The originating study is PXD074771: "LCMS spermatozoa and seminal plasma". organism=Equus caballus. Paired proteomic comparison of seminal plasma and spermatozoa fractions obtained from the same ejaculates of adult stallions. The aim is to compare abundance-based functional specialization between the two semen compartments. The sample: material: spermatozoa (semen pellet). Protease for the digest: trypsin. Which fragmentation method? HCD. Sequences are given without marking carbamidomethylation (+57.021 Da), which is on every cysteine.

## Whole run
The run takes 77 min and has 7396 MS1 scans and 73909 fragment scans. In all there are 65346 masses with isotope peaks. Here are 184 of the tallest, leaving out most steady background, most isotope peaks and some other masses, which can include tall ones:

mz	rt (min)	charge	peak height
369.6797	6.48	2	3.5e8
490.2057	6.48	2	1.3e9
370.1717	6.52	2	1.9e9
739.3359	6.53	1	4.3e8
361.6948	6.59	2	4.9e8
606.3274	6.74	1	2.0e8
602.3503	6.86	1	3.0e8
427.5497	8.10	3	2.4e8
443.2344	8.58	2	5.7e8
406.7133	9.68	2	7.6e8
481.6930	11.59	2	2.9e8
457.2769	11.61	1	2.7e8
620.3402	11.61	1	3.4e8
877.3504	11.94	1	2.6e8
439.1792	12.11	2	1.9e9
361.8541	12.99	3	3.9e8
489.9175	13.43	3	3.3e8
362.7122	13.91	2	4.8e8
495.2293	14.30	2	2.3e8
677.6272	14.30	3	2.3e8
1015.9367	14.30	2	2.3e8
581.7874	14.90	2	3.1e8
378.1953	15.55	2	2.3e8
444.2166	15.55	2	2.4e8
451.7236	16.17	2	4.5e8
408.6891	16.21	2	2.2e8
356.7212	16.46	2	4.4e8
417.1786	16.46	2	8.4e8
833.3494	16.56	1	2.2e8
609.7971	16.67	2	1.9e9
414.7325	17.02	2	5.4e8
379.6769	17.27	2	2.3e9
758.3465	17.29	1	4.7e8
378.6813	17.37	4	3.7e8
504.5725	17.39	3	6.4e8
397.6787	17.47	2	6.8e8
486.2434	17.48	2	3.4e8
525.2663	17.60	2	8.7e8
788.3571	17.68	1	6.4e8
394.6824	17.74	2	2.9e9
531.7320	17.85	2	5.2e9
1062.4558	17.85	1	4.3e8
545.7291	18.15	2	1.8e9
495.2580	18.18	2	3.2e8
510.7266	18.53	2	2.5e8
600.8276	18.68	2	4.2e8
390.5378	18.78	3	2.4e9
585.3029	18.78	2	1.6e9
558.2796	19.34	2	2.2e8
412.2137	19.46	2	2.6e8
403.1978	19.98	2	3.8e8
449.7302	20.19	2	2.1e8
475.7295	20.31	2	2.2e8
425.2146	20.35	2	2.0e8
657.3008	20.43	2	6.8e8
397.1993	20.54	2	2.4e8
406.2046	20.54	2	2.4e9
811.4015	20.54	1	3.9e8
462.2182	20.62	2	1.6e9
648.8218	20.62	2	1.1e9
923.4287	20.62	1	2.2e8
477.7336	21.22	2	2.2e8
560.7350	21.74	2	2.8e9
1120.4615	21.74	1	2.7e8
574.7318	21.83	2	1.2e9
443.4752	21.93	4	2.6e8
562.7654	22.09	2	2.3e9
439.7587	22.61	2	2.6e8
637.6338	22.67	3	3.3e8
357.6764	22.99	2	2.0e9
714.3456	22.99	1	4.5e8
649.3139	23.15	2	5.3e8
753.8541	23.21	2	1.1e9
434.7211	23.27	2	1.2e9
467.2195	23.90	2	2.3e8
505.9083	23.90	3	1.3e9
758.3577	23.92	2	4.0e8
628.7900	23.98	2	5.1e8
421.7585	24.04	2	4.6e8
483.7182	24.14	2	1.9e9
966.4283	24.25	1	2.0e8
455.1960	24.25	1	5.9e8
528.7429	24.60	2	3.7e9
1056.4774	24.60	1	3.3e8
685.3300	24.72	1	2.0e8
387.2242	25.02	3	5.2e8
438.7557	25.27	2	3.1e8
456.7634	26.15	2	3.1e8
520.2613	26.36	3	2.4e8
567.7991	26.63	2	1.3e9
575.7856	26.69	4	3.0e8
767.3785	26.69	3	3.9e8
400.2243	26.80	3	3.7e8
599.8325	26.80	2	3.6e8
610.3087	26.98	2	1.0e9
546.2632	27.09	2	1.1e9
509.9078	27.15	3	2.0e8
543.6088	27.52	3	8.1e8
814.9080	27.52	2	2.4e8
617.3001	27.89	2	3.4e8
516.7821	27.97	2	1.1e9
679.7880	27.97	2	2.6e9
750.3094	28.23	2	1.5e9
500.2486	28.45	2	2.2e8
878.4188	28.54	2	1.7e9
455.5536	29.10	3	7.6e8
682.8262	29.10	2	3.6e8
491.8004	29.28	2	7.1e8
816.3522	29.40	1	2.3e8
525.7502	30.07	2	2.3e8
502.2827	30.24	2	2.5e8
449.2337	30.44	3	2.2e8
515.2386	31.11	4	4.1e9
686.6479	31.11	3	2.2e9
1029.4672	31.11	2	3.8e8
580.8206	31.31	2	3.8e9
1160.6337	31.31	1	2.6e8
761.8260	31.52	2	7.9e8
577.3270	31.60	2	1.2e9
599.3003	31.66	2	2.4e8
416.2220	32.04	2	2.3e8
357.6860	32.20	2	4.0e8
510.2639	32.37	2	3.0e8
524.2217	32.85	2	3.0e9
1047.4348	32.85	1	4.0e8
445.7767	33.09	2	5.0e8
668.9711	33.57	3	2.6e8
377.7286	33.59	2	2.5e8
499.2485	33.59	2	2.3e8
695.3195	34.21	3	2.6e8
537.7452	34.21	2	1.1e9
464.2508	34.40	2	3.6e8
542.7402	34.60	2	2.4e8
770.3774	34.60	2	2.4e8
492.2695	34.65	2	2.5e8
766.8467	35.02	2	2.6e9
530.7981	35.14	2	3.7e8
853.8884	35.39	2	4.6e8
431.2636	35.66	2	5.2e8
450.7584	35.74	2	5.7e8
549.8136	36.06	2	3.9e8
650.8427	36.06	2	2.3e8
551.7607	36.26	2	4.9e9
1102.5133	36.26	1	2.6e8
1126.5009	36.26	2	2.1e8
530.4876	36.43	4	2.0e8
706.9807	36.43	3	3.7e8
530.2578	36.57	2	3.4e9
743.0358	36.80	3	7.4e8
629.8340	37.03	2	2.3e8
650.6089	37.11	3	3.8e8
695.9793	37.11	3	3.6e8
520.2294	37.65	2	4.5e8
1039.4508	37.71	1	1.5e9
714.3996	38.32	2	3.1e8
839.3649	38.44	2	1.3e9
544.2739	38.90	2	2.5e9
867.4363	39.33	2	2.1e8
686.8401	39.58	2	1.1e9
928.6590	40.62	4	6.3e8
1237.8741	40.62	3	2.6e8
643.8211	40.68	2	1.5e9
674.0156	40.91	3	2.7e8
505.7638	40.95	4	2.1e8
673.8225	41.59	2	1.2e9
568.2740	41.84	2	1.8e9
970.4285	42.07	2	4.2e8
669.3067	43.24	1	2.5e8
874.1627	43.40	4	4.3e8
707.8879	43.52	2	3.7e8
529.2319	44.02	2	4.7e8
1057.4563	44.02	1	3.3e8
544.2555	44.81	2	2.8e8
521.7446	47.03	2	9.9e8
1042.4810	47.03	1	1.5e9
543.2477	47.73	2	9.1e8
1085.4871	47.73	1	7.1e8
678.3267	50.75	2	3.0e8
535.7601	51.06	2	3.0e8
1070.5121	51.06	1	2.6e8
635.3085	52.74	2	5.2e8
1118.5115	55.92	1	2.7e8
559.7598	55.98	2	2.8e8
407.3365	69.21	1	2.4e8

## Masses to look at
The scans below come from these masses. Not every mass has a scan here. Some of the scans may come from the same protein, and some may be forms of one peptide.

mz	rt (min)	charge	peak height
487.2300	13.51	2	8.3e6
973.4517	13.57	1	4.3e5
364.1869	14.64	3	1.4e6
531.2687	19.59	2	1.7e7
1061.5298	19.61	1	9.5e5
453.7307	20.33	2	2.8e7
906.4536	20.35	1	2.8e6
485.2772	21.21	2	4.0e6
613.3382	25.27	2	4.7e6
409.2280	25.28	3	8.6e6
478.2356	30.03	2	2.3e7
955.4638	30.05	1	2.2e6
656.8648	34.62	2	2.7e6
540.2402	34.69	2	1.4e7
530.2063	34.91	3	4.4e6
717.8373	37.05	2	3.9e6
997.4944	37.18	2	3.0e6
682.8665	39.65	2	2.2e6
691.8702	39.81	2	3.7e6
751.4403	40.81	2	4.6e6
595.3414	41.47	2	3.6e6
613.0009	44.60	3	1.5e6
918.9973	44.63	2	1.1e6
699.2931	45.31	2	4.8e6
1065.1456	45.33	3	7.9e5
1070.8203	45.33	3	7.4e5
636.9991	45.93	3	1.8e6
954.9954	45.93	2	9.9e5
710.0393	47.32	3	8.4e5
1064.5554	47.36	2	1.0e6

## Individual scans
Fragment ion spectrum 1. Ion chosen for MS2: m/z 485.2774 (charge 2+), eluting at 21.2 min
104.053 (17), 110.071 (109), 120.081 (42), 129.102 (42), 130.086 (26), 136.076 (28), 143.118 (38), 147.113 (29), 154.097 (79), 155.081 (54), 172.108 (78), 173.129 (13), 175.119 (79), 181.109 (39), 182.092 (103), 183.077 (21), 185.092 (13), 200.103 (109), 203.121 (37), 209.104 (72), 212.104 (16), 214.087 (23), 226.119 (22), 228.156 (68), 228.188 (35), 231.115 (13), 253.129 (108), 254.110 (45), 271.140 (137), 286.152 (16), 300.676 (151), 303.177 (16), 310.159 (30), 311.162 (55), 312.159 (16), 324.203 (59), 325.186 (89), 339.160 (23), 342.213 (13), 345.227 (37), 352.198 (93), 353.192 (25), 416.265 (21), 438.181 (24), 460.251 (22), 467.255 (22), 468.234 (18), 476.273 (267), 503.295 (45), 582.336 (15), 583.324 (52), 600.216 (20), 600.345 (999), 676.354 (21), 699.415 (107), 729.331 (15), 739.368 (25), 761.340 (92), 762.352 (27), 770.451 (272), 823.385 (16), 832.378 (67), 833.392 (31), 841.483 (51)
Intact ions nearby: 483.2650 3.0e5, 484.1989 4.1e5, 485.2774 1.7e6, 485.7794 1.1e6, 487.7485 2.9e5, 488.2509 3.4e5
Proposed peptide: QAAVPSLQR
Confidence: 99%
Protein: Muellerian-inhibiting factor (F2YMM5)
Fragment annotation: y1 175.119, y2 303.177, y3 416.265, y4 503.295, y5 600.345, y5 2+ 300.676, y6 699.415, y7 770.451, y8 841.483, b2 200.103, b3 271.140, y2-NH3 286.152, y5-H2O 582.336, y5-NH3 583.324, b2-H2O 182.092, b2-NH3 183.077, b3-H2O 253.129, b3-NH3 254.110, b4-H2O 352.198, a2 172.108, precursor-H2O 2+ 476.273, internal PS 185.092

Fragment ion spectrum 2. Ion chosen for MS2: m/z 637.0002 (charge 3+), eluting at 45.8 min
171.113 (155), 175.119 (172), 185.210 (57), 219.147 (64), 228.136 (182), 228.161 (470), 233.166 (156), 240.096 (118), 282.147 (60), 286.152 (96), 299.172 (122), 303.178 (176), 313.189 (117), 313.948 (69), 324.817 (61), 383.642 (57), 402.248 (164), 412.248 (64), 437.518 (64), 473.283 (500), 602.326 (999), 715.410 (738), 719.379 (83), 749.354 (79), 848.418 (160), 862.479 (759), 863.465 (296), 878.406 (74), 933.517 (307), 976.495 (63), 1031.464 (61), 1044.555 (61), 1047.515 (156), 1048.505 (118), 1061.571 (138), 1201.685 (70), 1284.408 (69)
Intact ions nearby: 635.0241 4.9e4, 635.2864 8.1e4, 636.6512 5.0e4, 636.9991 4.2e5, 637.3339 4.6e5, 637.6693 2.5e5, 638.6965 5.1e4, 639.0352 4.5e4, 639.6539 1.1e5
Proposed peptide: VAGALSGYEQAFLEAVQR
Confidence: 99%
Protein: Muellerian-inhibiting factor (F2YMM5)
Fragment annotation: y1 175.119, y2 303.178, y3 402.248, y4 473.283, y5 602.326, y6 715.410, y7 862.479, y8 933.517, y9 1061.571, b2 171.113, b3 228.136, b4 299.172, b8 719.379, b9 848.418, b11 1047.515, y2-NH3 286.152, y9-NH3 1044.555, internal AGAL 313.189

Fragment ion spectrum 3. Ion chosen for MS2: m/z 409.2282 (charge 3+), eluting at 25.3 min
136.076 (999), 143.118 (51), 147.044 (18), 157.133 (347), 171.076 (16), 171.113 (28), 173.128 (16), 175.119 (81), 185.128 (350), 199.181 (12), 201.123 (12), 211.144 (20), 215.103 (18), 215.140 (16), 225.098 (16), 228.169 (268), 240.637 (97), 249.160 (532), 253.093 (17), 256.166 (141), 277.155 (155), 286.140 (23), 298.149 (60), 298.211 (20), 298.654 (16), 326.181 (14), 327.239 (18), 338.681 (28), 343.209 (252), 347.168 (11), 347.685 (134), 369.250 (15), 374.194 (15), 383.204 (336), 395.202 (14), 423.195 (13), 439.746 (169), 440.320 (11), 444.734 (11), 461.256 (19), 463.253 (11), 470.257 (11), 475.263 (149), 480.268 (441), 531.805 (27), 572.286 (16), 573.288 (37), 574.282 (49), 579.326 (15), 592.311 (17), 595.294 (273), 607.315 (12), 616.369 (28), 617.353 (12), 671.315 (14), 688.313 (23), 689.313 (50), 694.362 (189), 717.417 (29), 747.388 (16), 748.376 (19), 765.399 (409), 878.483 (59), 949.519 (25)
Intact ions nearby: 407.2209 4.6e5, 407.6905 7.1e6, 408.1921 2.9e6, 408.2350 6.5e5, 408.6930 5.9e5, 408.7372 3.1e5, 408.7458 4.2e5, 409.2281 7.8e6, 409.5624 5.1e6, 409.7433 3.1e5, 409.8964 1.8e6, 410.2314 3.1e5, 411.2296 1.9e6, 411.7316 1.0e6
Proposed peptide: YLALAVDHPAR
Confidence: 99%
Protein: Muellerian-inhibiting factor (F2YMM5)
Fragment annotation: y1 175.119, y3 343.209, y4 480.268, y4 2+ 240.637, y5 595.294, y5 2+ 298.149, y6 694.362, y6 2+ 347.685, y7 765.399, y7 2+ 383.204, y8 878.483, y8 2+ 439.746, y9 949.519, y9 2+ 475.263, y10 2+ 531.805, b2 277.155, y3-NH3 326.181, y6-H2O 2+ 338.681, y7-H2O 747.388, y7-NH3 748.376, y7-H2O 2+ 374.194, a2 249.160, internal AV-CO 143.118, internal LA-CO 157.133, internal AV 171.113, internal LA 185.128, internal VD 215.103, internal DH-CO 225.098, internal DH 253.093, internal ALA 256.166, internal AVD 286.140, internal LAL 298.211, internal LALA 369.250, internal AVDH 423.195, imm. Y 136.076

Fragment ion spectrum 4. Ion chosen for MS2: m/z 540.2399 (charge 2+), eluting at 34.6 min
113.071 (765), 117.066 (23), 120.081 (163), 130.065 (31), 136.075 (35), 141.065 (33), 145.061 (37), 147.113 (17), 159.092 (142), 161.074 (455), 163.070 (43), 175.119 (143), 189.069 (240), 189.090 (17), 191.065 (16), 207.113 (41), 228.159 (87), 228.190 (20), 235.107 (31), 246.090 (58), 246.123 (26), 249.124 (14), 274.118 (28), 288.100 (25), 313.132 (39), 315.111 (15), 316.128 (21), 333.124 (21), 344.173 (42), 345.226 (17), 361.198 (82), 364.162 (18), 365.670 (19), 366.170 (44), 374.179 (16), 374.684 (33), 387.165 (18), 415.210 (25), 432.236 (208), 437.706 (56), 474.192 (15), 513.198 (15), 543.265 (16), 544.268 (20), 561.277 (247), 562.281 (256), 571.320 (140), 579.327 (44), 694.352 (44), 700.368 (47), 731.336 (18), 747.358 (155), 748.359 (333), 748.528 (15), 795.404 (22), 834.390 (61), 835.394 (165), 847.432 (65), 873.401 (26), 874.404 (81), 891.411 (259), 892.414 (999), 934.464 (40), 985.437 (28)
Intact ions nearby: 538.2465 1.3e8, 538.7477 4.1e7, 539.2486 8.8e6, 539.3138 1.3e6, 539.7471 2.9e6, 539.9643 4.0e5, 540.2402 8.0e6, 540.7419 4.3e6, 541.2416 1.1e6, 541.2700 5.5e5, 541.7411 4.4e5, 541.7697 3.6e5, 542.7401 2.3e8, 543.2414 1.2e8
Proposed peptide: GMGSWEAWR
Confidence: 99%
Protein: Sperm acrosome membrane-associated protein 3 (SPACA3, F7AAD0)
Fragment annotation: y1 175.119, y2 361.198, y3 432.236, y4 561.277, y5 747.358, y5 2+ 374.179, y6 834.390, y7 891.411, b2 189.069, b3 246.090, b4 333.124, y2-NH3 344.173, y3-NH3 415.210, y4-H2O 543.265, y5-NH3 2+ 365.670, y7-H2O 873.401, b4-H2O 315.111, a2 161.074, internal WEA 387.165, imm. W 159.092

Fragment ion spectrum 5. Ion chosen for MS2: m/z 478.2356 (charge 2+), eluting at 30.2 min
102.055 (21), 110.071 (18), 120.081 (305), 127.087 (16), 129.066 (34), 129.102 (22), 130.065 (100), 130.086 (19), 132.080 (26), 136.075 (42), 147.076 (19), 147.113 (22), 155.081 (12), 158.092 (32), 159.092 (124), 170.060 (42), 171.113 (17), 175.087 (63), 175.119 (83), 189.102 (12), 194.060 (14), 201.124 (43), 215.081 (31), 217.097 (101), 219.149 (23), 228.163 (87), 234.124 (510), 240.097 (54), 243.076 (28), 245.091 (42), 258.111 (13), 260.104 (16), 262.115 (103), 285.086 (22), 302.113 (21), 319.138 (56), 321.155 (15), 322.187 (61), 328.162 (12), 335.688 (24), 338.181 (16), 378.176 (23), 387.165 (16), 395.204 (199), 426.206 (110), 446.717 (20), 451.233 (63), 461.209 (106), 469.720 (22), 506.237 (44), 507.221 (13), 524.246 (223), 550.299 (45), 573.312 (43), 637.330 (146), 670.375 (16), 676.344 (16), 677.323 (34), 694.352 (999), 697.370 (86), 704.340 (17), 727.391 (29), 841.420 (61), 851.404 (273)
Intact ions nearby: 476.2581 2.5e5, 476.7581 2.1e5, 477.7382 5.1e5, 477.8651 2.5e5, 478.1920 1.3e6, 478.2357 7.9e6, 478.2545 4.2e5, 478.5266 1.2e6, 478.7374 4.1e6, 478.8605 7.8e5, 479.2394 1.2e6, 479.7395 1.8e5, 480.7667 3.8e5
Proposed peptide: NFGLEGYR
Confidence: 99%
Protein: Sperm acrosome membrane-associated protein 3 (SPACA3, F7AAD0)
Fragment annotation: y1 175.119, y2 338.181, y3 395.204, y4 524.246, y5 637.330, y6 694.352, y7 841.420, b2 262.115, b3 319.138, y1-NH3 158.092, y2-NH3 321.155, y3-NH3 378.176, y4-H2O 506.237, y4-NH3 507.221, y6-H2O 676.344, y6-NH3 677.323, b2-NH3 245.091, b3-NH3 302.113, a2 234.124, precursor-NH3 2+ 469.720, internal GL 171.113, imm. E 102.055, imm. F 120.081, imm. Y 136.075

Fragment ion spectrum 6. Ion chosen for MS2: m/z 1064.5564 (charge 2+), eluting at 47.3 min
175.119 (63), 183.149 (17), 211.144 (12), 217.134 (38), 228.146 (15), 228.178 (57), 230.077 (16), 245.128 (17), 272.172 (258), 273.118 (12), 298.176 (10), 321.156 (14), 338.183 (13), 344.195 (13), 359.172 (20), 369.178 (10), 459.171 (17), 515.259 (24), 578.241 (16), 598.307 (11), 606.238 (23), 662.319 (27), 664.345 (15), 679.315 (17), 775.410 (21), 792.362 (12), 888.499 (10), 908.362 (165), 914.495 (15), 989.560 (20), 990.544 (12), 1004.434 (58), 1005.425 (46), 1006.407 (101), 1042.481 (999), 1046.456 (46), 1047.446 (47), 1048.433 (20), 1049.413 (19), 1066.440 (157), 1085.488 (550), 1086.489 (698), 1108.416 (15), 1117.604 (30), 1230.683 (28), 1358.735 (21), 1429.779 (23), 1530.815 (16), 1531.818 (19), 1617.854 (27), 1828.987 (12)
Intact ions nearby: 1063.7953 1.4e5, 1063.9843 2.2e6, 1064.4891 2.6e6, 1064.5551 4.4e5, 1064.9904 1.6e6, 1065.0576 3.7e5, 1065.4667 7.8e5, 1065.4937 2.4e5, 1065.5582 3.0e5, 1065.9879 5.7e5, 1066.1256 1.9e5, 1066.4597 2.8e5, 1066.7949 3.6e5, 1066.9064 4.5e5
Proposed peptide: GDGAPLSTAQLQTLLFGADPR
Confidence: 99%
Protein: Muellerian-inhibiting factor (F2YMM5)
Fragment annotation: y1 175.119, y2 272.172, y5 515.259, y6 662.319, y7 775.410, y8 888.499, y9 989.560, y10 1117.604, y11 1230.683, y12 1358.735, y13 1429.779, y14 1530.815, y15 1617.854, y17 2+ 914.495, b3 230.077, y14 M+1 1531.818

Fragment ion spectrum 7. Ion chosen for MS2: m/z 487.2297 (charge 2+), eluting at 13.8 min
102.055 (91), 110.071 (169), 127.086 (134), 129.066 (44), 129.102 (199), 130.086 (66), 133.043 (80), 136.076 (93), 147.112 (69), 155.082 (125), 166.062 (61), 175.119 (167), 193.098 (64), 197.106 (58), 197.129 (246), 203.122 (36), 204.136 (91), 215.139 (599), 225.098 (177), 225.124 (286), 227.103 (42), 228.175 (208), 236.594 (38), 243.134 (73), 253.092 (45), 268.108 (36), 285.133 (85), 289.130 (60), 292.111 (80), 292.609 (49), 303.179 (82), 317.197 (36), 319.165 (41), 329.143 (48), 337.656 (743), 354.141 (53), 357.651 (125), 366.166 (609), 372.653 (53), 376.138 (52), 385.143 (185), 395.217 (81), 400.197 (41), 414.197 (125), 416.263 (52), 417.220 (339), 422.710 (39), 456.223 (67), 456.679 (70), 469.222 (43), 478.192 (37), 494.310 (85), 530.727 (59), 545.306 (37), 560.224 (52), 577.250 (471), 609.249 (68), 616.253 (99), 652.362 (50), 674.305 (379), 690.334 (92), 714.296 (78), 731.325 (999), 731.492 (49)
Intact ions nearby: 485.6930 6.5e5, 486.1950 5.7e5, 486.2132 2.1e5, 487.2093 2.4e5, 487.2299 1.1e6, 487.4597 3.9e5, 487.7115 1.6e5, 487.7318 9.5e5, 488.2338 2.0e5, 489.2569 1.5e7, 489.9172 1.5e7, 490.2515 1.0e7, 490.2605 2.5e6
Proposed peptide: ELGPCNQR
Confidence: 99%
Protein: Synaptophysin like 1 (SYPL1, A0A3Q2HJM2)
Fragment annotation: y1 175.119, y2 303.179, y3 417.220, y4 577.250, y4 2+ 289.130, y5 674.305, y5 2+ 337.656, y6 731.325, y6 2+ 366.166, y7 2+ 422.710, b2 243.134, y3-NH3 400.197, y4-NH3 560.224, y5-NH3 2+ 329.143, y6-NH3 714.296, y6-NH3 2+ 357.651, y7-NH3 2+ 414.197, b2-H2O 225.124, a1 102.055, a2 215.139, internal GP-CO 127.086, internal GP 155.082, imm. C(cam) 133.043

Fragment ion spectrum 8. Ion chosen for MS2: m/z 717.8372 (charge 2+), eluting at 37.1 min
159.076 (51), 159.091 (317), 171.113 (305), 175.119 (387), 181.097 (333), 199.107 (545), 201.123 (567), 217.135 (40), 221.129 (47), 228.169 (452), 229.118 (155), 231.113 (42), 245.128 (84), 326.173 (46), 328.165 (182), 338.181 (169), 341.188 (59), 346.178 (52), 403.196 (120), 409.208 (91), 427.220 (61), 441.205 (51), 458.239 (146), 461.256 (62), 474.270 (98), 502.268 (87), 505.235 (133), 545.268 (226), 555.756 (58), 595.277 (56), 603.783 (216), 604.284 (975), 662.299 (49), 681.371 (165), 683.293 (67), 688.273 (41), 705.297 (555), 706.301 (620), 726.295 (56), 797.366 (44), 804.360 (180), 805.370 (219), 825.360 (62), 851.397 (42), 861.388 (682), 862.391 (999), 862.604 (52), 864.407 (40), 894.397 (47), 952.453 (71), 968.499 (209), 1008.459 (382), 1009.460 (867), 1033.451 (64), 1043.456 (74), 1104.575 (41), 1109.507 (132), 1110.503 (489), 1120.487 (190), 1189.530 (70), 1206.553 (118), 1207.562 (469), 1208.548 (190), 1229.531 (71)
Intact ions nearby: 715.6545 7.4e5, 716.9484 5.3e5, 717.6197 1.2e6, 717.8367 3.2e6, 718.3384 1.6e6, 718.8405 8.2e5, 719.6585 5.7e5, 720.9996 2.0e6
Proposed peptide: DLPTFGVCSPADR
Confidence: 99%
Protein: Muellerian-inhibiting factor (F2YMM5)
Fragment annotation: y1 175.119, y4 458.239, y5 545.268, y6 705.297, y7 804.360, y8 861.388, y9 1008.459, y10 1109.507, y11 1206.553, y11 2+ 603.783, b2 229.118, b3 326.173, b4 427.220, y4-NH3 441.205, y6-NH3 688.273, y11-NH3 1189.530, y11-NH3 2+ 595.277, b4-H2O 409.208, a2 201.123, internal PTF-H2O 328.165, internal PTF 346.178, internal PTFG 403.196, internal PTFGV 502.268, internal PTFGVC 662.299

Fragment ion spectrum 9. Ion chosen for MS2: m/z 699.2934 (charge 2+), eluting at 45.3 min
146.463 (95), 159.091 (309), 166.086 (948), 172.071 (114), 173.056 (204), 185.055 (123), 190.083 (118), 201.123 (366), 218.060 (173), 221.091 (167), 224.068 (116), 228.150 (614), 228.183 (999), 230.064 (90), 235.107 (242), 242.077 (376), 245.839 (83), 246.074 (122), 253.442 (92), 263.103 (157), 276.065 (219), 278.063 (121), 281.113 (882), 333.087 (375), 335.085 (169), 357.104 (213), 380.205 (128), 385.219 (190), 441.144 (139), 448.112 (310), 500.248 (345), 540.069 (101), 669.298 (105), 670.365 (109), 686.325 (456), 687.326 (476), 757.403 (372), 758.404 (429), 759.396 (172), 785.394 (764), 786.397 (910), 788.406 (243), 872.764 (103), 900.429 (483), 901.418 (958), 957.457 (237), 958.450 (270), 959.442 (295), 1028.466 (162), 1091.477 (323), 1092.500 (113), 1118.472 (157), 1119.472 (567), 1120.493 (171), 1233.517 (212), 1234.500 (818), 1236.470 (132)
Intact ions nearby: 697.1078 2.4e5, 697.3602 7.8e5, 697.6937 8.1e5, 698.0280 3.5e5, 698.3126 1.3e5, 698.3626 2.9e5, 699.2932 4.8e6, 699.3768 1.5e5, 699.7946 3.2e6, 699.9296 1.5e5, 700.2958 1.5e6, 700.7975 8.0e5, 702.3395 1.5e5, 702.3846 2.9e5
Proposed peptide: DLRDWVDGCDF
Confidence: 99%
Protein: Sperm acrosome membrane-associated protein 3 (SPACA3, F7AAD0)
Fragment annotation: y1 166.086, y2 281.113, y3 441.144, b3 385.219, b4 500.248, b5 686.325, b6 785.394, b7 900.429, y2-H2O 263.103, b5-NH3 669.298, a2 201.123, a6 757.403, internal DGC 333.087, internal DGCD 448.112, imm. W 159.091

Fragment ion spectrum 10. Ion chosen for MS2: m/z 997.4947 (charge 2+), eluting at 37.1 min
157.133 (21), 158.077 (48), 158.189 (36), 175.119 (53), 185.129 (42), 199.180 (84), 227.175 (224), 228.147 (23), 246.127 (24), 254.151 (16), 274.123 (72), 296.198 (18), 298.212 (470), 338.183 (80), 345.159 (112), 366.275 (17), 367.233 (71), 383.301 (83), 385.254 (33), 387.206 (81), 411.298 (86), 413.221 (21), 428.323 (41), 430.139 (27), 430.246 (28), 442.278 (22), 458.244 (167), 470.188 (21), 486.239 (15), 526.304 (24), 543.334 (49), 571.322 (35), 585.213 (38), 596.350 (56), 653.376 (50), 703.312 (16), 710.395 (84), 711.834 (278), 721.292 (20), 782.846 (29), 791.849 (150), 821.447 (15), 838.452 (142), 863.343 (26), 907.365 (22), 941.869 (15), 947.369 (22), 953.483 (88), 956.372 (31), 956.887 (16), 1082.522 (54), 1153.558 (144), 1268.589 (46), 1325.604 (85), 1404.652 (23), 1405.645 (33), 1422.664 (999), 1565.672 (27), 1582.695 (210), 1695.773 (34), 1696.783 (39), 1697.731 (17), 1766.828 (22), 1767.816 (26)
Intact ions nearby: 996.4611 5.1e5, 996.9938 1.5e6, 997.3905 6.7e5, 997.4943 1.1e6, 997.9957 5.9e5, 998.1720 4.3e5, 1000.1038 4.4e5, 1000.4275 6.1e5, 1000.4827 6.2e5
Proposed peptide: LLALCPGDAEDQGGPGGPLR at M+1
Confidence: 99%
Protein: Muellerian-inhibiting factor (F2YMM5)
Fragment annotation: y1 175.119, y3 385.254, y4 442.278, y6 596.350, y7 653.376, y8 710.395, y9 838.452, y10 953.483, y11 1082.522, y12 1153.558, y13 1268.589, y14 1325.604, y15 1422.664, y15 2+ 711.834, y16 1582.695, y16 2+ 791.849, y17 1695.773, y18 1766.828, b2 227.175, b3 298.212, b4 411.298, b5 571.322, y15-H2O 1404.652, y15-NH3 1405.645, y15-NH3 2+ 703.312, y16-NH3 1565.672, y16-H2O 2+ 782.846, a2 199.180, a4 383.301, a5 543.334, internal LA-CO 157.133, internal LA 185.129, internal LC-CO 246.127, internal LC 274.123, internal ALC 345.159, internal CPGD 430.139, internal LALC 458.244, internal PGDAE 470.188, internal PGDAED 585.213, y17 M+1 1696.783

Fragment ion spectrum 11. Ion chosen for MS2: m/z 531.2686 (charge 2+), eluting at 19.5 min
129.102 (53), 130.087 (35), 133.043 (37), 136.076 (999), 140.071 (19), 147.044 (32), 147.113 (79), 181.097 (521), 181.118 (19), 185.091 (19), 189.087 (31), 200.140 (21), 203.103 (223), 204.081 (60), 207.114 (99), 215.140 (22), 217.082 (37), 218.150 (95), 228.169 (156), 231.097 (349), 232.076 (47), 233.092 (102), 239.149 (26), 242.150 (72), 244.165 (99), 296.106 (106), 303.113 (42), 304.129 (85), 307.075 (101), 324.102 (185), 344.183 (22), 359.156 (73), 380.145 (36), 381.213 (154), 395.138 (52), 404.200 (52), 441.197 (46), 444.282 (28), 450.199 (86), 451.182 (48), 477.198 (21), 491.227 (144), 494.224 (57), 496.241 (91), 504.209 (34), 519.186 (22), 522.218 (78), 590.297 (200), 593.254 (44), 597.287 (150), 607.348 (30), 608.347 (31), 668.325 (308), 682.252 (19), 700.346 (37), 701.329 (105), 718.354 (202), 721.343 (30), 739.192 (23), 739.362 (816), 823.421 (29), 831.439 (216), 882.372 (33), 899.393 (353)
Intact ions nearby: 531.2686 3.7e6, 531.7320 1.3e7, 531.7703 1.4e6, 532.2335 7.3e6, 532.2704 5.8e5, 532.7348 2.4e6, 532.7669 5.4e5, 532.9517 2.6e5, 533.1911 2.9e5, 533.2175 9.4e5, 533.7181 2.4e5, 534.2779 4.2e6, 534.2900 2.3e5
Proposed peptide: TEIQVSCPK
Confidence: 99%
Protein: Synaptophysin like 1 (SYPL1, A0A3Q2HJM2)
Fragment annotation: y1 147.113, y2 244.165, y3 404.200, y4 491.227, y5 590.297, y6 718.354, y7 831.439, b2 231.097, b3 344.183, y1-H2O 129.102, y1-NH3 130.087, y6-H2O 700.346, y6-NH3 701.329, a2 203.103, imm. C(cam) 133.043
Another precursor seems to contribute: YCAATDYAK (2+), giving y2 218.150, b2 324.102, y3 381.213, b3 395.138, y4 496.241, y5 597.287, y6 668.325, b6 682.252, y7 739.362, y8 899.393

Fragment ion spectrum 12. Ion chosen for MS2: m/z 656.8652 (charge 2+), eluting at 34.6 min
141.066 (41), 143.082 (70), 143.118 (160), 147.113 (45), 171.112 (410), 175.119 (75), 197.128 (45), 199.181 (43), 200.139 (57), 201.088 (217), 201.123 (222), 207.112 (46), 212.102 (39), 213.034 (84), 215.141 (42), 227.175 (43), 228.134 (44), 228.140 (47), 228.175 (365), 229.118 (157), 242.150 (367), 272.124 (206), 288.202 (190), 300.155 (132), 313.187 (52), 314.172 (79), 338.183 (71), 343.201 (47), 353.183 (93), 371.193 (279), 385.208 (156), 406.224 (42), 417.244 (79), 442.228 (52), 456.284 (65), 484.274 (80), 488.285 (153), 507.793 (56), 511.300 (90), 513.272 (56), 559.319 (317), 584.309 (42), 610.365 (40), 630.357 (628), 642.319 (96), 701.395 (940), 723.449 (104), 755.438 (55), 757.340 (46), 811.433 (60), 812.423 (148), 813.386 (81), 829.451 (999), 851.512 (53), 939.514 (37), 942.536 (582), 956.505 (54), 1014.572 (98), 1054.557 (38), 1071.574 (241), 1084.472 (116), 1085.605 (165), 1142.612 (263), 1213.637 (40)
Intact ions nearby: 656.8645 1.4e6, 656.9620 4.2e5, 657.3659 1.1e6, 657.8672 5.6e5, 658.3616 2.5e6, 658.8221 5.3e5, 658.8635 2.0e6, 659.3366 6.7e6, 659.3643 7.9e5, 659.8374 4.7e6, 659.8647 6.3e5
Proposed peptide: VAAELQAAAAELR
Confidence: 99%
Protein: Muellerian-inhibiting factor (F2YMM5)
Fragment annotation: y1 175.119, y2 288.202, y3 417.244, y4 488.285, y5 559.319, y6 630.357, y7 701.395, y8 829.451, y9 942.536, y10 1071.574, y11 1142.612, y12 1213.637, b2 171.112, b3 242.150, b4 371.193, b5 484.274, y8-H2O 811.433, y8-NH3 812.423, y8-H2O 2+ 406.224, y10-NH3 1054.557, b4-H2O 353.183, a2 143.118, a5 456.284, internal AA 143.082, internal AE 201.088, internal AAE 272.124, internal LQA 313.187, internal AEL 314.172, internal AAEL 385.208, internal AELQ 442.228
Another precursor seems to contribute: DIAYQLVHNIK (2+), giving y1 147.113, b2 229.118, b3 300.155, y4 511.300, y5 610.365, y6 723.449, y7 851.512, y8 1014.572, y9 1085.605

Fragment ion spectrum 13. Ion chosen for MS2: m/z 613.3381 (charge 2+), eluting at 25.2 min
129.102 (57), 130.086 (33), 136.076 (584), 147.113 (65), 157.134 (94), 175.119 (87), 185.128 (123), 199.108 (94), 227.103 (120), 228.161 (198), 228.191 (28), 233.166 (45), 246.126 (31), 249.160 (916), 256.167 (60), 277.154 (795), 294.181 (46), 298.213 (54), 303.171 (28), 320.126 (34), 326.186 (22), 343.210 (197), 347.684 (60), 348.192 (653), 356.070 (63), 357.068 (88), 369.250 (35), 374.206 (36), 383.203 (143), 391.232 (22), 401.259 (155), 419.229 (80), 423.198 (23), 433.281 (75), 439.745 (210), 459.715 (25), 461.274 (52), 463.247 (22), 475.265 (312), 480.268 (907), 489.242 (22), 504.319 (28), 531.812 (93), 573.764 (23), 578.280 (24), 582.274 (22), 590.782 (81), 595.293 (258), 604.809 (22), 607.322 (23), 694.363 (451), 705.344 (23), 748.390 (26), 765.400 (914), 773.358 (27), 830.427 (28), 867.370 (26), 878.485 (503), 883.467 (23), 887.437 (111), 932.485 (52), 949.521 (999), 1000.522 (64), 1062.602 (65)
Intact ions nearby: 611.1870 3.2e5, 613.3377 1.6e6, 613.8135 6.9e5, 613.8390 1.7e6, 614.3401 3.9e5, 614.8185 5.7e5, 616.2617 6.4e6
Same neutral mass as scan 3, at another charge and at about the same time. Shared peaks include scan 3's y6, y6 2+, y7, y7 2+, y8, y8 2+, y9 and y9 2+.
Proposed peptide: YLALAVDHPAR
Confidence: 99%
Protein: Muellerian-inhibiting factor (F2YMM5)
Fragment annotation: y1 175.119, y3 343.210, y4 480.268, y5 595.293, y6 694.363, y6 2+ 347.684, y7 765.400, y7 2+ 383.203, y8 878.485, y8 2+ 439.745, y9 949.521, y9 2+ 475.265, y10 1062.602, b2 277.154, b3 348.192, b4 461.274, b8 883.467, y3-NH3 326.186, a2 249.160, a4 433.281, internal LA-CO 157.134, internal LA 185.128, internal ALA 256.167, internal LAL 298.213, internal LALA 369.250, internal AVDH 423.198, imm. Y 136.076

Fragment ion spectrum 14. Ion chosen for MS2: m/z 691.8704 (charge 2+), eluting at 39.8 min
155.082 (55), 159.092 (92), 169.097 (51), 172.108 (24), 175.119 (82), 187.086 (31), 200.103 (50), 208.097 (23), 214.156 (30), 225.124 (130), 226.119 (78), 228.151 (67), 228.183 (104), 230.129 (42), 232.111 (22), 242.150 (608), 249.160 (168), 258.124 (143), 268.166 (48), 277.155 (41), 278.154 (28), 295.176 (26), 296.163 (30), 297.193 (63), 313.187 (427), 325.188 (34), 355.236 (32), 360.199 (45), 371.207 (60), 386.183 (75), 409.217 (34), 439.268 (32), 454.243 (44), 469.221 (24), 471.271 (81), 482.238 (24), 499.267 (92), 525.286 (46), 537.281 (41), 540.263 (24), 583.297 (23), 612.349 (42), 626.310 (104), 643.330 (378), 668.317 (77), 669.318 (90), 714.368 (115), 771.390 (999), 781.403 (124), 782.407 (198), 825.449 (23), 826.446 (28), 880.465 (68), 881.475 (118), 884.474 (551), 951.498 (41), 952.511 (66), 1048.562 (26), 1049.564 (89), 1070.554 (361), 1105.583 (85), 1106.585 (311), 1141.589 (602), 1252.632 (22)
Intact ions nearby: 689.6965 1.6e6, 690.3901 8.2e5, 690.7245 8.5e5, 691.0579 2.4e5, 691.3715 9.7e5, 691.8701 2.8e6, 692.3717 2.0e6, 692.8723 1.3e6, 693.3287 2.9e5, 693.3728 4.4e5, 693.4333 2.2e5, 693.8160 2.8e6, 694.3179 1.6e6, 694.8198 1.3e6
Proposed peptide: LQAWLGAPWGQR
Confidence: 99%
Protein: Muellerian-inhibiting factor (F2YMM5)
Fragment annotation: y1 175.119, y3 360.199, y5 643.330, y6 714.368, y7 771.390, y8 884.474, y9 1070.554, y10 1141.589, b2 242.150, b3 313.187, b4 499.267, b5 612.349, y5-NH3 626.310, y11-NH3 1252.632, b2-NH3 225.124, b3-H2O 295.176, b3-NH3 296.163, b4-NH3 482.238, a2 214.156, a4 471.271, internal AP 169.097, internal QA-CO 172.108, internal QA 200.103, internal GAP 226.119, internal AW-CO 230.129, internal AW 258.124, internal AWL 371.207, internal QAW 386.183, internal PWGQ 469.221, imm. W 159.092
Another precursor seems to contribute: YLGPAVLMQAYR (2+), giving b2 277.155, y3 409.217, y4 537.281, y5 668.317, y6 781.403, y7 880.465, y9 1048.562, y10 1105.583

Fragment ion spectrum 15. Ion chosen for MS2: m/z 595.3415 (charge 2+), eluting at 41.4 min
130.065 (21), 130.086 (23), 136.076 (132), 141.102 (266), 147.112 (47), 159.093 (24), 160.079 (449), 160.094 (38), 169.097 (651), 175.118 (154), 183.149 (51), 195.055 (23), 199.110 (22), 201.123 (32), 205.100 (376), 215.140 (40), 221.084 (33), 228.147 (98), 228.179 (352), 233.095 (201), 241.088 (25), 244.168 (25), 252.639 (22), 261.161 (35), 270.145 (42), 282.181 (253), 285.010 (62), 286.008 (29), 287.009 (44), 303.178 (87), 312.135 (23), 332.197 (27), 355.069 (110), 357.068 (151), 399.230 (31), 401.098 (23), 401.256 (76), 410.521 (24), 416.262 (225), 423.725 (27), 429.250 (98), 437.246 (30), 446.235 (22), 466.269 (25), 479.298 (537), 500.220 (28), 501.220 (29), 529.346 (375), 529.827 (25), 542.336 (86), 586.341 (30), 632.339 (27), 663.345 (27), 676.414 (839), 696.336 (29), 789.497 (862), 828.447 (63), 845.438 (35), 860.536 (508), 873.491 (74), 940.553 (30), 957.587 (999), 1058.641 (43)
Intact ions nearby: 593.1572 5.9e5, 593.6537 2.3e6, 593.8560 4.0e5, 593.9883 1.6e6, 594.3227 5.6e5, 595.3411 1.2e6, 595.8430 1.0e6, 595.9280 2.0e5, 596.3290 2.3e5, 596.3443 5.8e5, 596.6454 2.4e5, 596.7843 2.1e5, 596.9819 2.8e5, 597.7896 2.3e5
Proposed peptide: MTPALFLLQR
Confidence: 99%
Protein: Muellerian-inhibiting factor (F2YMM5)
Fragment annotation: y1 175.118, y2 303.178, y3 416.262, y4 529.346, y5 676.414, y6 789.497, y7 860.536, y8 957.587, y8 2+ 479.298, y9 1058.641, y9 2+ 529.827, b2 233.095, y3-NH3 399.230, y8-NH3 940.553, b3-H2O 312.135, a2 205.100, precursor-H2O 2+ 586.341, internal PA-CO 141.102, internal PA 169.097, internal TP 199.110, internal LF 261.161, internal TPA 270.145, internal PAL 282.181, internal ALF 332.197, internal PALF 429.250, internal PALFL 542.336

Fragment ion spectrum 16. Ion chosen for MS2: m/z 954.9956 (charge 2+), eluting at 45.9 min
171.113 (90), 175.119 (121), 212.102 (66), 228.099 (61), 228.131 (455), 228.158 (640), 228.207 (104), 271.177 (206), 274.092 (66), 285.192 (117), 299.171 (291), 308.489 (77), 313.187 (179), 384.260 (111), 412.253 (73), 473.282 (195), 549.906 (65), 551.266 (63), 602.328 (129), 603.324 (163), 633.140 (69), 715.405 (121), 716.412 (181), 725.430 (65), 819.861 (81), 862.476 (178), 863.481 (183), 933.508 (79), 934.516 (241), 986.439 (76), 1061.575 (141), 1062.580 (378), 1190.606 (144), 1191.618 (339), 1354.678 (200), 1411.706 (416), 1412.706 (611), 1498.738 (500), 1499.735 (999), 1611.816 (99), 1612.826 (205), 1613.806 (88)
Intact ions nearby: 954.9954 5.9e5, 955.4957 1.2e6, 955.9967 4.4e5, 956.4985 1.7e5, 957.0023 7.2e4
The same neutral mass as scan 2, in a different charge state and at about the same time. Shared peaks include scan 2's b4, y1, y4, y5, y6, y7, y8 and y9.
Proposed peptide: VAGALSGYEQAFLEAVQR
Confidence: 99%
Protein: Muellerian-inhibiting factor (F2YMM5)
Fragment annotation: y1 175.119, y4 473.282, y5 602.328, y6 715.405, y7 862.476, y8 933.508, y9 1061.575, y10 1190.606, b2 171.113, b3 228.131, b4 299.171, b5 412.253, a4 271.177, a5 384.260, internal AGAL 313.187, y7 M+1 863.481

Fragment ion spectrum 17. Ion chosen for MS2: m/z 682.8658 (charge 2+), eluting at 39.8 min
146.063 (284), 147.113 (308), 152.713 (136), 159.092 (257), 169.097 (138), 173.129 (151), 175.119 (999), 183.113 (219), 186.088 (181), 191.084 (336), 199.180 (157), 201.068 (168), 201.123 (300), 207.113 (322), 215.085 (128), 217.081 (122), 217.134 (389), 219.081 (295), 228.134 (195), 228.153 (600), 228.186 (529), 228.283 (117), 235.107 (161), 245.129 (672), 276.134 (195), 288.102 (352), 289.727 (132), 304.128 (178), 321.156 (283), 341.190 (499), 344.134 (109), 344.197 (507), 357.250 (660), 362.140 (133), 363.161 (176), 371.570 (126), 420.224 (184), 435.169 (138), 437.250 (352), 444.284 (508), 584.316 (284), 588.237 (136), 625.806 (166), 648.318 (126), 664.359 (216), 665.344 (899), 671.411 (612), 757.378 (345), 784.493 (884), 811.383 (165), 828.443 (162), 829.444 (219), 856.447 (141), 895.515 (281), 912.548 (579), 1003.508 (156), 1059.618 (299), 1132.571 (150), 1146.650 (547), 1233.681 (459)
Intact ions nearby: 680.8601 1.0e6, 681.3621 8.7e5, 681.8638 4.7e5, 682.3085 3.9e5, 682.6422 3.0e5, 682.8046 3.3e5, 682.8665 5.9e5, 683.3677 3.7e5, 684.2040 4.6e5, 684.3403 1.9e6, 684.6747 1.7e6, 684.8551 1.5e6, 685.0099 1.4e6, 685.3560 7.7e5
Proposed peptide: MSSFQLNLSPLK
Confidence: 99%
Protein: Synaptophysin like 1 (SYPL1, A0A3Q2HJM2)
Fragment annotation: y1 147.113, y3 357.250, y4 444.284, y6 671.411, y7 784.493, y8 912.548, y9 1059.618, y10 1146.650, y11 1233.681, b2 219.081, y8-NH3 895.515, b2-H2O 201.068, b3-H2O 288.102, b4-H2O 435.169, a2 191.084

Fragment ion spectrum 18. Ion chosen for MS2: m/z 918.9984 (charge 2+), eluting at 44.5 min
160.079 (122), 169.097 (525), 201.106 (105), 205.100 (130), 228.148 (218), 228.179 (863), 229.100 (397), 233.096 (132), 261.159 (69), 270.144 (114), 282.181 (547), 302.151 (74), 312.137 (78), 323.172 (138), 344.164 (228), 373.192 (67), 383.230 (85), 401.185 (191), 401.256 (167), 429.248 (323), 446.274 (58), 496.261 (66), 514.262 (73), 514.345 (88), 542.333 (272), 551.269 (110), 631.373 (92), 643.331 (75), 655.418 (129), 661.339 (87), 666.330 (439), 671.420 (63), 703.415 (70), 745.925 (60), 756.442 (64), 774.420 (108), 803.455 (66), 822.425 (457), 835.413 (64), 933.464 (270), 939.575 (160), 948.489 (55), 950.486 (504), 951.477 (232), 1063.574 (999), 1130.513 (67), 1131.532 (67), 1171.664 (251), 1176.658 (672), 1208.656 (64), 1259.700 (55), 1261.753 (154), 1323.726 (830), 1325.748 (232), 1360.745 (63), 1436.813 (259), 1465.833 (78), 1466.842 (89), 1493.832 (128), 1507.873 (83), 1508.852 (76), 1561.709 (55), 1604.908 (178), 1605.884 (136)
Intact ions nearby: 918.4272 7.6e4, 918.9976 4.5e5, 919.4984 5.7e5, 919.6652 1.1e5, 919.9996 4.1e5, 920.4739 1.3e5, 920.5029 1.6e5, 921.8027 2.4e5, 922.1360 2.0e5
Relative to scan 15, this peptide measures about 647.31 Da heavier. Recurring here: scan 15's b2. Shifted by that mass: scan 15's y1 to 822.425 (y8 here), y2 to 950.486 (y9 here), y3 to 1063.574 (y10 here), y4 to 1176.658 (y11 here), y5 to 1323.726 (y12 here).
Proposed peptide: MTPALFLLQRPGPAPMP
Confidence: 99%
Protein: Muellerian-inhibiting factor (F2YMM5)
Fragment annotation: y3 344.164, y7 666.330, y8 822.425, y9 950.486, y10 1063.574, y11 1176.658, y12 1323.726, y13 1436.813, y15 1604.908, b2 233.096, b4 401.185, b5 514.262, b6 661.339, b7 774.420, b10 1171.664, b12 1325.748, b14 1493.832, y2-H2O 229.100, y9-NH3 933.464, b3-H2O 312.137, b5-H2O 496.261, b6-H2O 643.331, a2 205.100, a3 302.151, a4 373.192, a14 1465.833, internal PA 169.097, internal LF 261.159, internal TPA 270.144, internal PAL 282.181, internal PGPA 323.172, internal TPAL 383.230, internal PALF 429.248, internal PALFL 542.333, internal PGPAPM 551.269, internal PALFLL 655.418, a14 M+1 1466.842

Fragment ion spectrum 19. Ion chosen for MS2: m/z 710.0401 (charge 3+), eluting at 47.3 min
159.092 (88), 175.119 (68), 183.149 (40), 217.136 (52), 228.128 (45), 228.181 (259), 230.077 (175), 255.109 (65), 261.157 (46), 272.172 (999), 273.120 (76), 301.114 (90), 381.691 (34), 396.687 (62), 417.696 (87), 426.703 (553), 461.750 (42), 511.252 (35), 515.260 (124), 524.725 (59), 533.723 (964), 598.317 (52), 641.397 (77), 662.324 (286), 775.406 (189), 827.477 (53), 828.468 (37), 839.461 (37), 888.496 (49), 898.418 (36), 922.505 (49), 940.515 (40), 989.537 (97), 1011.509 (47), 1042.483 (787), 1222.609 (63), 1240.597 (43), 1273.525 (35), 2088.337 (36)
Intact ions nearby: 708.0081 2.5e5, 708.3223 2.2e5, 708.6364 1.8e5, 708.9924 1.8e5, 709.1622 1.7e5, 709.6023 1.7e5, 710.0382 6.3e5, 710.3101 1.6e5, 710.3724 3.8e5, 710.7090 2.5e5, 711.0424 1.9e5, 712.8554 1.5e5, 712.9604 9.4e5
Same neutral mass as scan 6, at another charge and at about the same time. The peaks in common include scan 6's b3, y1, y2, y5, y6, y7, y8 and y9.
Proposed peptide: GDGAPLSTAQLQTLLFGADPR
Confidence: 99%
Protein: Muellerian-inhibiting factor (F2YMM5)
Fragment annotation: y1 175.119, y2 272.172, y5 515.260, y6 662.324, y7 775.406, y8 888.496, y9 989.537, b3 230.077, b4 301.114, b6 511.252, b10 898.418, b11 1011.509, b13 1240.597, b13-H2O 1222.609, a4 273.120, internal PLSTAQ 598.317

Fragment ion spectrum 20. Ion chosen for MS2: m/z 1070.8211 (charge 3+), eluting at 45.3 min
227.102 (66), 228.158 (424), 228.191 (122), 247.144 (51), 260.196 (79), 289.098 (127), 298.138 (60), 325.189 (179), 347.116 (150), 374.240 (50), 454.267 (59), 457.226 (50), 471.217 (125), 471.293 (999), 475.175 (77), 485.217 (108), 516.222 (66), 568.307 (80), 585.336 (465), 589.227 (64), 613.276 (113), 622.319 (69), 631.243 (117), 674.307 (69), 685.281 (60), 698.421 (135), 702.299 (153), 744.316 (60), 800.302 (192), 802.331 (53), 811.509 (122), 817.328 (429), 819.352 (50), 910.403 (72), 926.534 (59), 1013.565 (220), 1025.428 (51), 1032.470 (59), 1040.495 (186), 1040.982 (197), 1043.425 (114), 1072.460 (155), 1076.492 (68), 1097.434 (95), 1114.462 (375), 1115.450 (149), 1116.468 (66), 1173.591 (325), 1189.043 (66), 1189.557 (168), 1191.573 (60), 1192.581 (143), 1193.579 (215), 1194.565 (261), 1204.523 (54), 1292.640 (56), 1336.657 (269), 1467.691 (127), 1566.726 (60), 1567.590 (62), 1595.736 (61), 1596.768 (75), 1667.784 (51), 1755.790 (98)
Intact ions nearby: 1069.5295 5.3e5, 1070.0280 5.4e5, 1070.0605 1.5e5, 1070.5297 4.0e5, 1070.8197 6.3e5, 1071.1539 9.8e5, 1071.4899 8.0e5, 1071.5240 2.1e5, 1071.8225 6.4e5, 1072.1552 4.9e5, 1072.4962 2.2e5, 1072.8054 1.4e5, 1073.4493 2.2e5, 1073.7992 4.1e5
Proposed peptide: WCQNLDPEAP(+15.99)NLCQMYCSDLLNPNLK at M+1
Confidence: 80%
Runners-up: WCQNLDPEAPNLCQM(+15.99)YCSDLLNPNLK at M+1 (confidence 10%)
Protein: Sperm acrosome membrane-associated protein 3 (SPACA3, F7AAD0)
Fragment annotation, taking the likeliest candidate: y2 260.196, y3 374.240, y4 471.293, y5 585.336, y6 698.421, y7 811.509, y8 926.534, y9 1013.565, y10 1173.591, y11 1336.657, y12 1467.691, y13 1595.736, y14 1755.790, b2 347.116, b3 475.175, b4 589.227, b5 702.299, b6 817.328, b8 1043.425, b9 1114.462, y4-NH3 454.267, y5-NH3 568.307, b5-NH3 685.281, b6-NH3 800.302, b8-H2O 1025.428, b9-NH3 1097.434, a5 674.307, internal PE 227.102, internal CQ 289.098, internal PEA 298.138, internal LNP 325.189, internal QNLD 471.217, internal CQNL 516.222

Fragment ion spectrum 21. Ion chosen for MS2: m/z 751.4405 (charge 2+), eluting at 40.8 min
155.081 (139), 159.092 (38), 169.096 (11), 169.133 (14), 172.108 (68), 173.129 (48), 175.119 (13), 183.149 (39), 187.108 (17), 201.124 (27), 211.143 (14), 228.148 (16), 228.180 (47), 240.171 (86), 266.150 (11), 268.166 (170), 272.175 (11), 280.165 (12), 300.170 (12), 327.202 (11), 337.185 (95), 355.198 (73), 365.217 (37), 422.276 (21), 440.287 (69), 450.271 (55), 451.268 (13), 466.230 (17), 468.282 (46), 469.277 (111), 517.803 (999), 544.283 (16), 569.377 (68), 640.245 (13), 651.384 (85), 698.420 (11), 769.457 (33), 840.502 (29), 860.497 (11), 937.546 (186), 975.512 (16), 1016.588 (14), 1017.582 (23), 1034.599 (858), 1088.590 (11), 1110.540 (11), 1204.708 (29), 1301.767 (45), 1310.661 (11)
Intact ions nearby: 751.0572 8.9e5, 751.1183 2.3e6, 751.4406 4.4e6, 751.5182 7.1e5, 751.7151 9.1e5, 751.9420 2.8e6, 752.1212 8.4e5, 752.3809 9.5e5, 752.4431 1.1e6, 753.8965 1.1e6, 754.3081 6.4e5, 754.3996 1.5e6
Proposed peptide: SLPGLPPAAEPLLAR
Confidence: 99%
Protein: Muellerian-inhibiting factor (F2YMM5)
Fragment annotation: y1 175.119, y5 569.377, y6 698.420, y7 769.457, y8 840.502, y9 937.546, y9 2+ 469.277, y10 1034.599, y10 2+ 517.803, y12 1204.708, y13 1301.767, y13 2+ 651.384, b2 201.124, b4 355.198, b5 468.282, y2-H2O 228.148, y10-H2O 1016.588, y10-NH3 1017.582, b3-H2O 280.165, b4-H2O 337.185, b5-H2O 450.271, a2 173.129, a4 327.202, a5 440.287, internal PG 155.081, internal PA 169.096, internal LP-CO 183.149, internal LP 211.143, internal PPA 266.150, internal LPG 268.166, internal PGLP 365.217, internal PPAAE 466.230

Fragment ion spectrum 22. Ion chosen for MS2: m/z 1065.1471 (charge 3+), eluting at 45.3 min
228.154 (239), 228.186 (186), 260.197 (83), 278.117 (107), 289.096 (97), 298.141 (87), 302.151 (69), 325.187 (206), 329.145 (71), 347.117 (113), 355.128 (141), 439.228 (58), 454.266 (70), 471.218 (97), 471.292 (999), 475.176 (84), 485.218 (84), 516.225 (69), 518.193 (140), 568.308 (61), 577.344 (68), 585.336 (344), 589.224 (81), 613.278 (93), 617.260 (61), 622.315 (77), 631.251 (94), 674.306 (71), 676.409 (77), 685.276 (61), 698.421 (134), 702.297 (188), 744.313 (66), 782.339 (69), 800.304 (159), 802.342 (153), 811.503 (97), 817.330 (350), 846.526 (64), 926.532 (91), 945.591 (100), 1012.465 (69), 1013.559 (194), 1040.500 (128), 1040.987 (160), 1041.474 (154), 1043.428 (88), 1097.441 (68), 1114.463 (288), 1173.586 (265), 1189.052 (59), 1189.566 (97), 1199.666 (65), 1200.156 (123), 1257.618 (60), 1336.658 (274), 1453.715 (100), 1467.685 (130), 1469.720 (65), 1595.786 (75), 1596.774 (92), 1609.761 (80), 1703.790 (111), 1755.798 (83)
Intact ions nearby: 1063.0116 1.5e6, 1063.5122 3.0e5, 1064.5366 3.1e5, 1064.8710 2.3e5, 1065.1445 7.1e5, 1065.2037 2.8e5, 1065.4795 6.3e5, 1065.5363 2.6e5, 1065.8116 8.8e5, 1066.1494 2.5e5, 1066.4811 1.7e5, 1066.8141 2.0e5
Proposed peptide: WCQNLDPEAPNLCQMYCSDLLNPNLK
Confidence: 99%
Protein: Sperm acrosome membrane-associated protein 3 (SPACA3, F7AAD0)
Fragment annotation: y2 260.197, y4 471.292, y5 585.336, y6 698.421, y7 811.503, y8 926.532, y9 1013.559, y10 1173.586, y11 1336.658, y12 1467.685, y14 1755.798, y17 2+ 1040.500, y20 2+ 1189.052, b2 347.117, b3 475.176, b4 589.224, b5 702.297, b6 817.330, b8 1043.428, b9 1114.463, y4-NH3 454.266, y5-NH3 568.308, b5-NH3 685.276, b6-NH3 800.304, b9-NH3 1097.441, a5 674.306, internal CQ 289.096, internal PEA 298.141, internal PNL 325.187, internal LNPN 439.228, internal QNLD 471.218, internal PNLC 485.218, internal CQNL 516.225, internal PNLCQ 613.278, internal PNLCQM 744.313

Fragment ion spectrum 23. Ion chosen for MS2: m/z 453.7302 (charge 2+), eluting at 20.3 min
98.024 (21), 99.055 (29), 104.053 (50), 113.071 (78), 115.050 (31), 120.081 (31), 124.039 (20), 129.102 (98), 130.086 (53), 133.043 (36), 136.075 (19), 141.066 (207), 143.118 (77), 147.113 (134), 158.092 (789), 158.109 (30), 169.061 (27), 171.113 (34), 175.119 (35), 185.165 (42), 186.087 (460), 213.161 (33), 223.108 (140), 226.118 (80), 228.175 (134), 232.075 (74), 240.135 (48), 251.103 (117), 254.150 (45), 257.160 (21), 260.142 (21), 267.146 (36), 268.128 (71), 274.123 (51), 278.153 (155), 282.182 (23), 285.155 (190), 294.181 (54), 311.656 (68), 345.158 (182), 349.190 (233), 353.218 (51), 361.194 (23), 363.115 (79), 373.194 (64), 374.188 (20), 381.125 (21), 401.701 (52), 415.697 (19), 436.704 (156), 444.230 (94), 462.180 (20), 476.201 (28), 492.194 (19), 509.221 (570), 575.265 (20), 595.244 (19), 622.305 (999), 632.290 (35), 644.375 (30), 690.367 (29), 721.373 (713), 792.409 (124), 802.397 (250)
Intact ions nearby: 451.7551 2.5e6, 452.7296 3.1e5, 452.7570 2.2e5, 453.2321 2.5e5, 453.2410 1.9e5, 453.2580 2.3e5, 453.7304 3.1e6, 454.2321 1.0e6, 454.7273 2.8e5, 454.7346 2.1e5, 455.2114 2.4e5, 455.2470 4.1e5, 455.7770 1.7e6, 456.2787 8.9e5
Proposed peptide: NAVICAMK
Confidence: 99%
Protein: Sperm acrosome membrane-associated protein 3 (SPACA3, F7AAD0)
Fragment annotation: y1 147.113, y2 278.153, y3 349.190, y4 509.221, y5 622.305, y5 2+ 311.656, y6 721.373, y6 2+ 361.194, y7 792.409, b2 186.087, b3 285.155, y1-H2O 129.102, y1-NH3 130.086, y2-H2O 260.142, y4-NH3 492.194, b2-NH3 169.061, b3-H2O 267.146, b3-NH3 268.128, a2 158.092, a3 257.160, internal AV-CO 143.118, internal AV 171.113, internal VI-CO 185.165, internal VI 213.161, internal CA 232.075, internal IC 274.123, internal ICA 345.158, internal CAM 363.115, internal AVIC 444.230, internal ICAM 476.201, imm. M 104.053, imm. C(cam) 133.043

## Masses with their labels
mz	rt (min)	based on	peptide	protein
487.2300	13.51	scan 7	ELGPCNQR	SYPL1
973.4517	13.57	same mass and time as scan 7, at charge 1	ELGPCNQR	SYPL1
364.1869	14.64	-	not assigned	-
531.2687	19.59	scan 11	TEIQVSCPK	SYPL1
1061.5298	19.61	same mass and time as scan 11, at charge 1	TEIQVSCPK	SYPL1
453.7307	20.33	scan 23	NAVICAMK	SPACA3
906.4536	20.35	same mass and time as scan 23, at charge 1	NAVICAMK	SPACA3
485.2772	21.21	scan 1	QAAVPSLQR	Muellerian-inhibiting factor (F2YMM5)
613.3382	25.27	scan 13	YLALAVDHPAR	Muellerian-inhibiting factor (F2YMM5)
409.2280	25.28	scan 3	YLALAVDHPAR	Muellerian-inhibiting factor (F2YMM5)
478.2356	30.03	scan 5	NFGLEGYR	SPACA3
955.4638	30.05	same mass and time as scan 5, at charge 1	NFGLEGYR	SPACA3
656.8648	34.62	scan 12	VAAELQAAAAELR	Muellerian-inhibiting factor (F2YMM5)
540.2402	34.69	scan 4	GMGSWEAWR	SPACA3
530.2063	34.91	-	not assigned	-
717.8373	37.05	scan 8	DLPTFGVCSPADR	Muellerian-inhibiting factor (F2YMM5)
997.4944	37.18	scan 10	LLALCPGDAEDQGGPGGPLR at M+1	Muellerian-inhibiting factor (F2YMM5)
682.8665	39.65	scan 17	MSSFQLNLSPLK	SYPL1
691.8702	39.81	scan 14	LQAWLGAPWGQR	Muellerian-inhibiting factor (F2YMM5)
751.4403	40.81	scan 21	SLPGLPPAAEPLLAR	Muellerian-inhibiting factor (F2YMM5)
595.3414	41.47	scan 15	MTPALFLLQR	Muellerian-inhibiting factor (F2YMM5)
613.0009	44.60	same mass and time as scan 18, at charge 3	MTPALFLLQRPGPAPMP	Muellerian-inhibiting factor (F2YMM5)
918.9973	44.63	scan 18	MTPALFLLQRPGPAPMP	Muellerian-inhibiting factor (F2YMM5)
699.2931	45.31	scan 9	DLRDWVDGCDF	SPACA3
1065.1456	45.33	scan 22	WCQNLDPEAPNLCQMYCSDLLNPNLK	SPACA3
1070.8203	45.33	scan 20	WCQNLDPEAP(+15.99)NLCQMYCSDLLNPNLK at M+1 (site uncertain)	SPACA3
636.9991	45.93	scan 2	VAGALSGYEQAFLEAVQR	Muellerian-inhibiting factor (F2YMM5)
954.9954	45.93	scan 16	VAGALSGYEQAFLEAVQR	Muellerian-inhibiting factor (F2YMM5)
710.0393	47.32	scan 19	GDGAPLSTAQLQTLLFGADPR	Muellerian-inhibiting factor (F2YMM5)
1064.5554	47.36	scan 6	GDGAPLSTAQLQTLLFGADPR	Muellerian-inhibiting factor (F2YMM5)

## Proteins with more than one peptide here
- Scans 1, 2, 3, 6, 8, 10, 12, 13, 14, 15, 16, 18, 19 and 21: 11 peptides of Muellerian-inhibiting factor (F2YMM5). These scans cover residues 82-99, 106-139, 205-215, 230-250, 255-271 and 389-436 of its 573 residues.
- Scans 4, 5, 9, 20, 22 and 23: 5 peptides of Sperm acrosome membrane-associated protein 3 (SPACA3, F7AAD0). These scans cover residues 49-56, 98-131, 138-146 and 153-163 of its 163 residues.
- Scans 7, 11 and 17: 3 peptides of Synaptophysin like 1 (SYPL1, A0A3Q2HJM2). These scans cover residues 236-247, 275-283 and 405-412 of its 474 residues.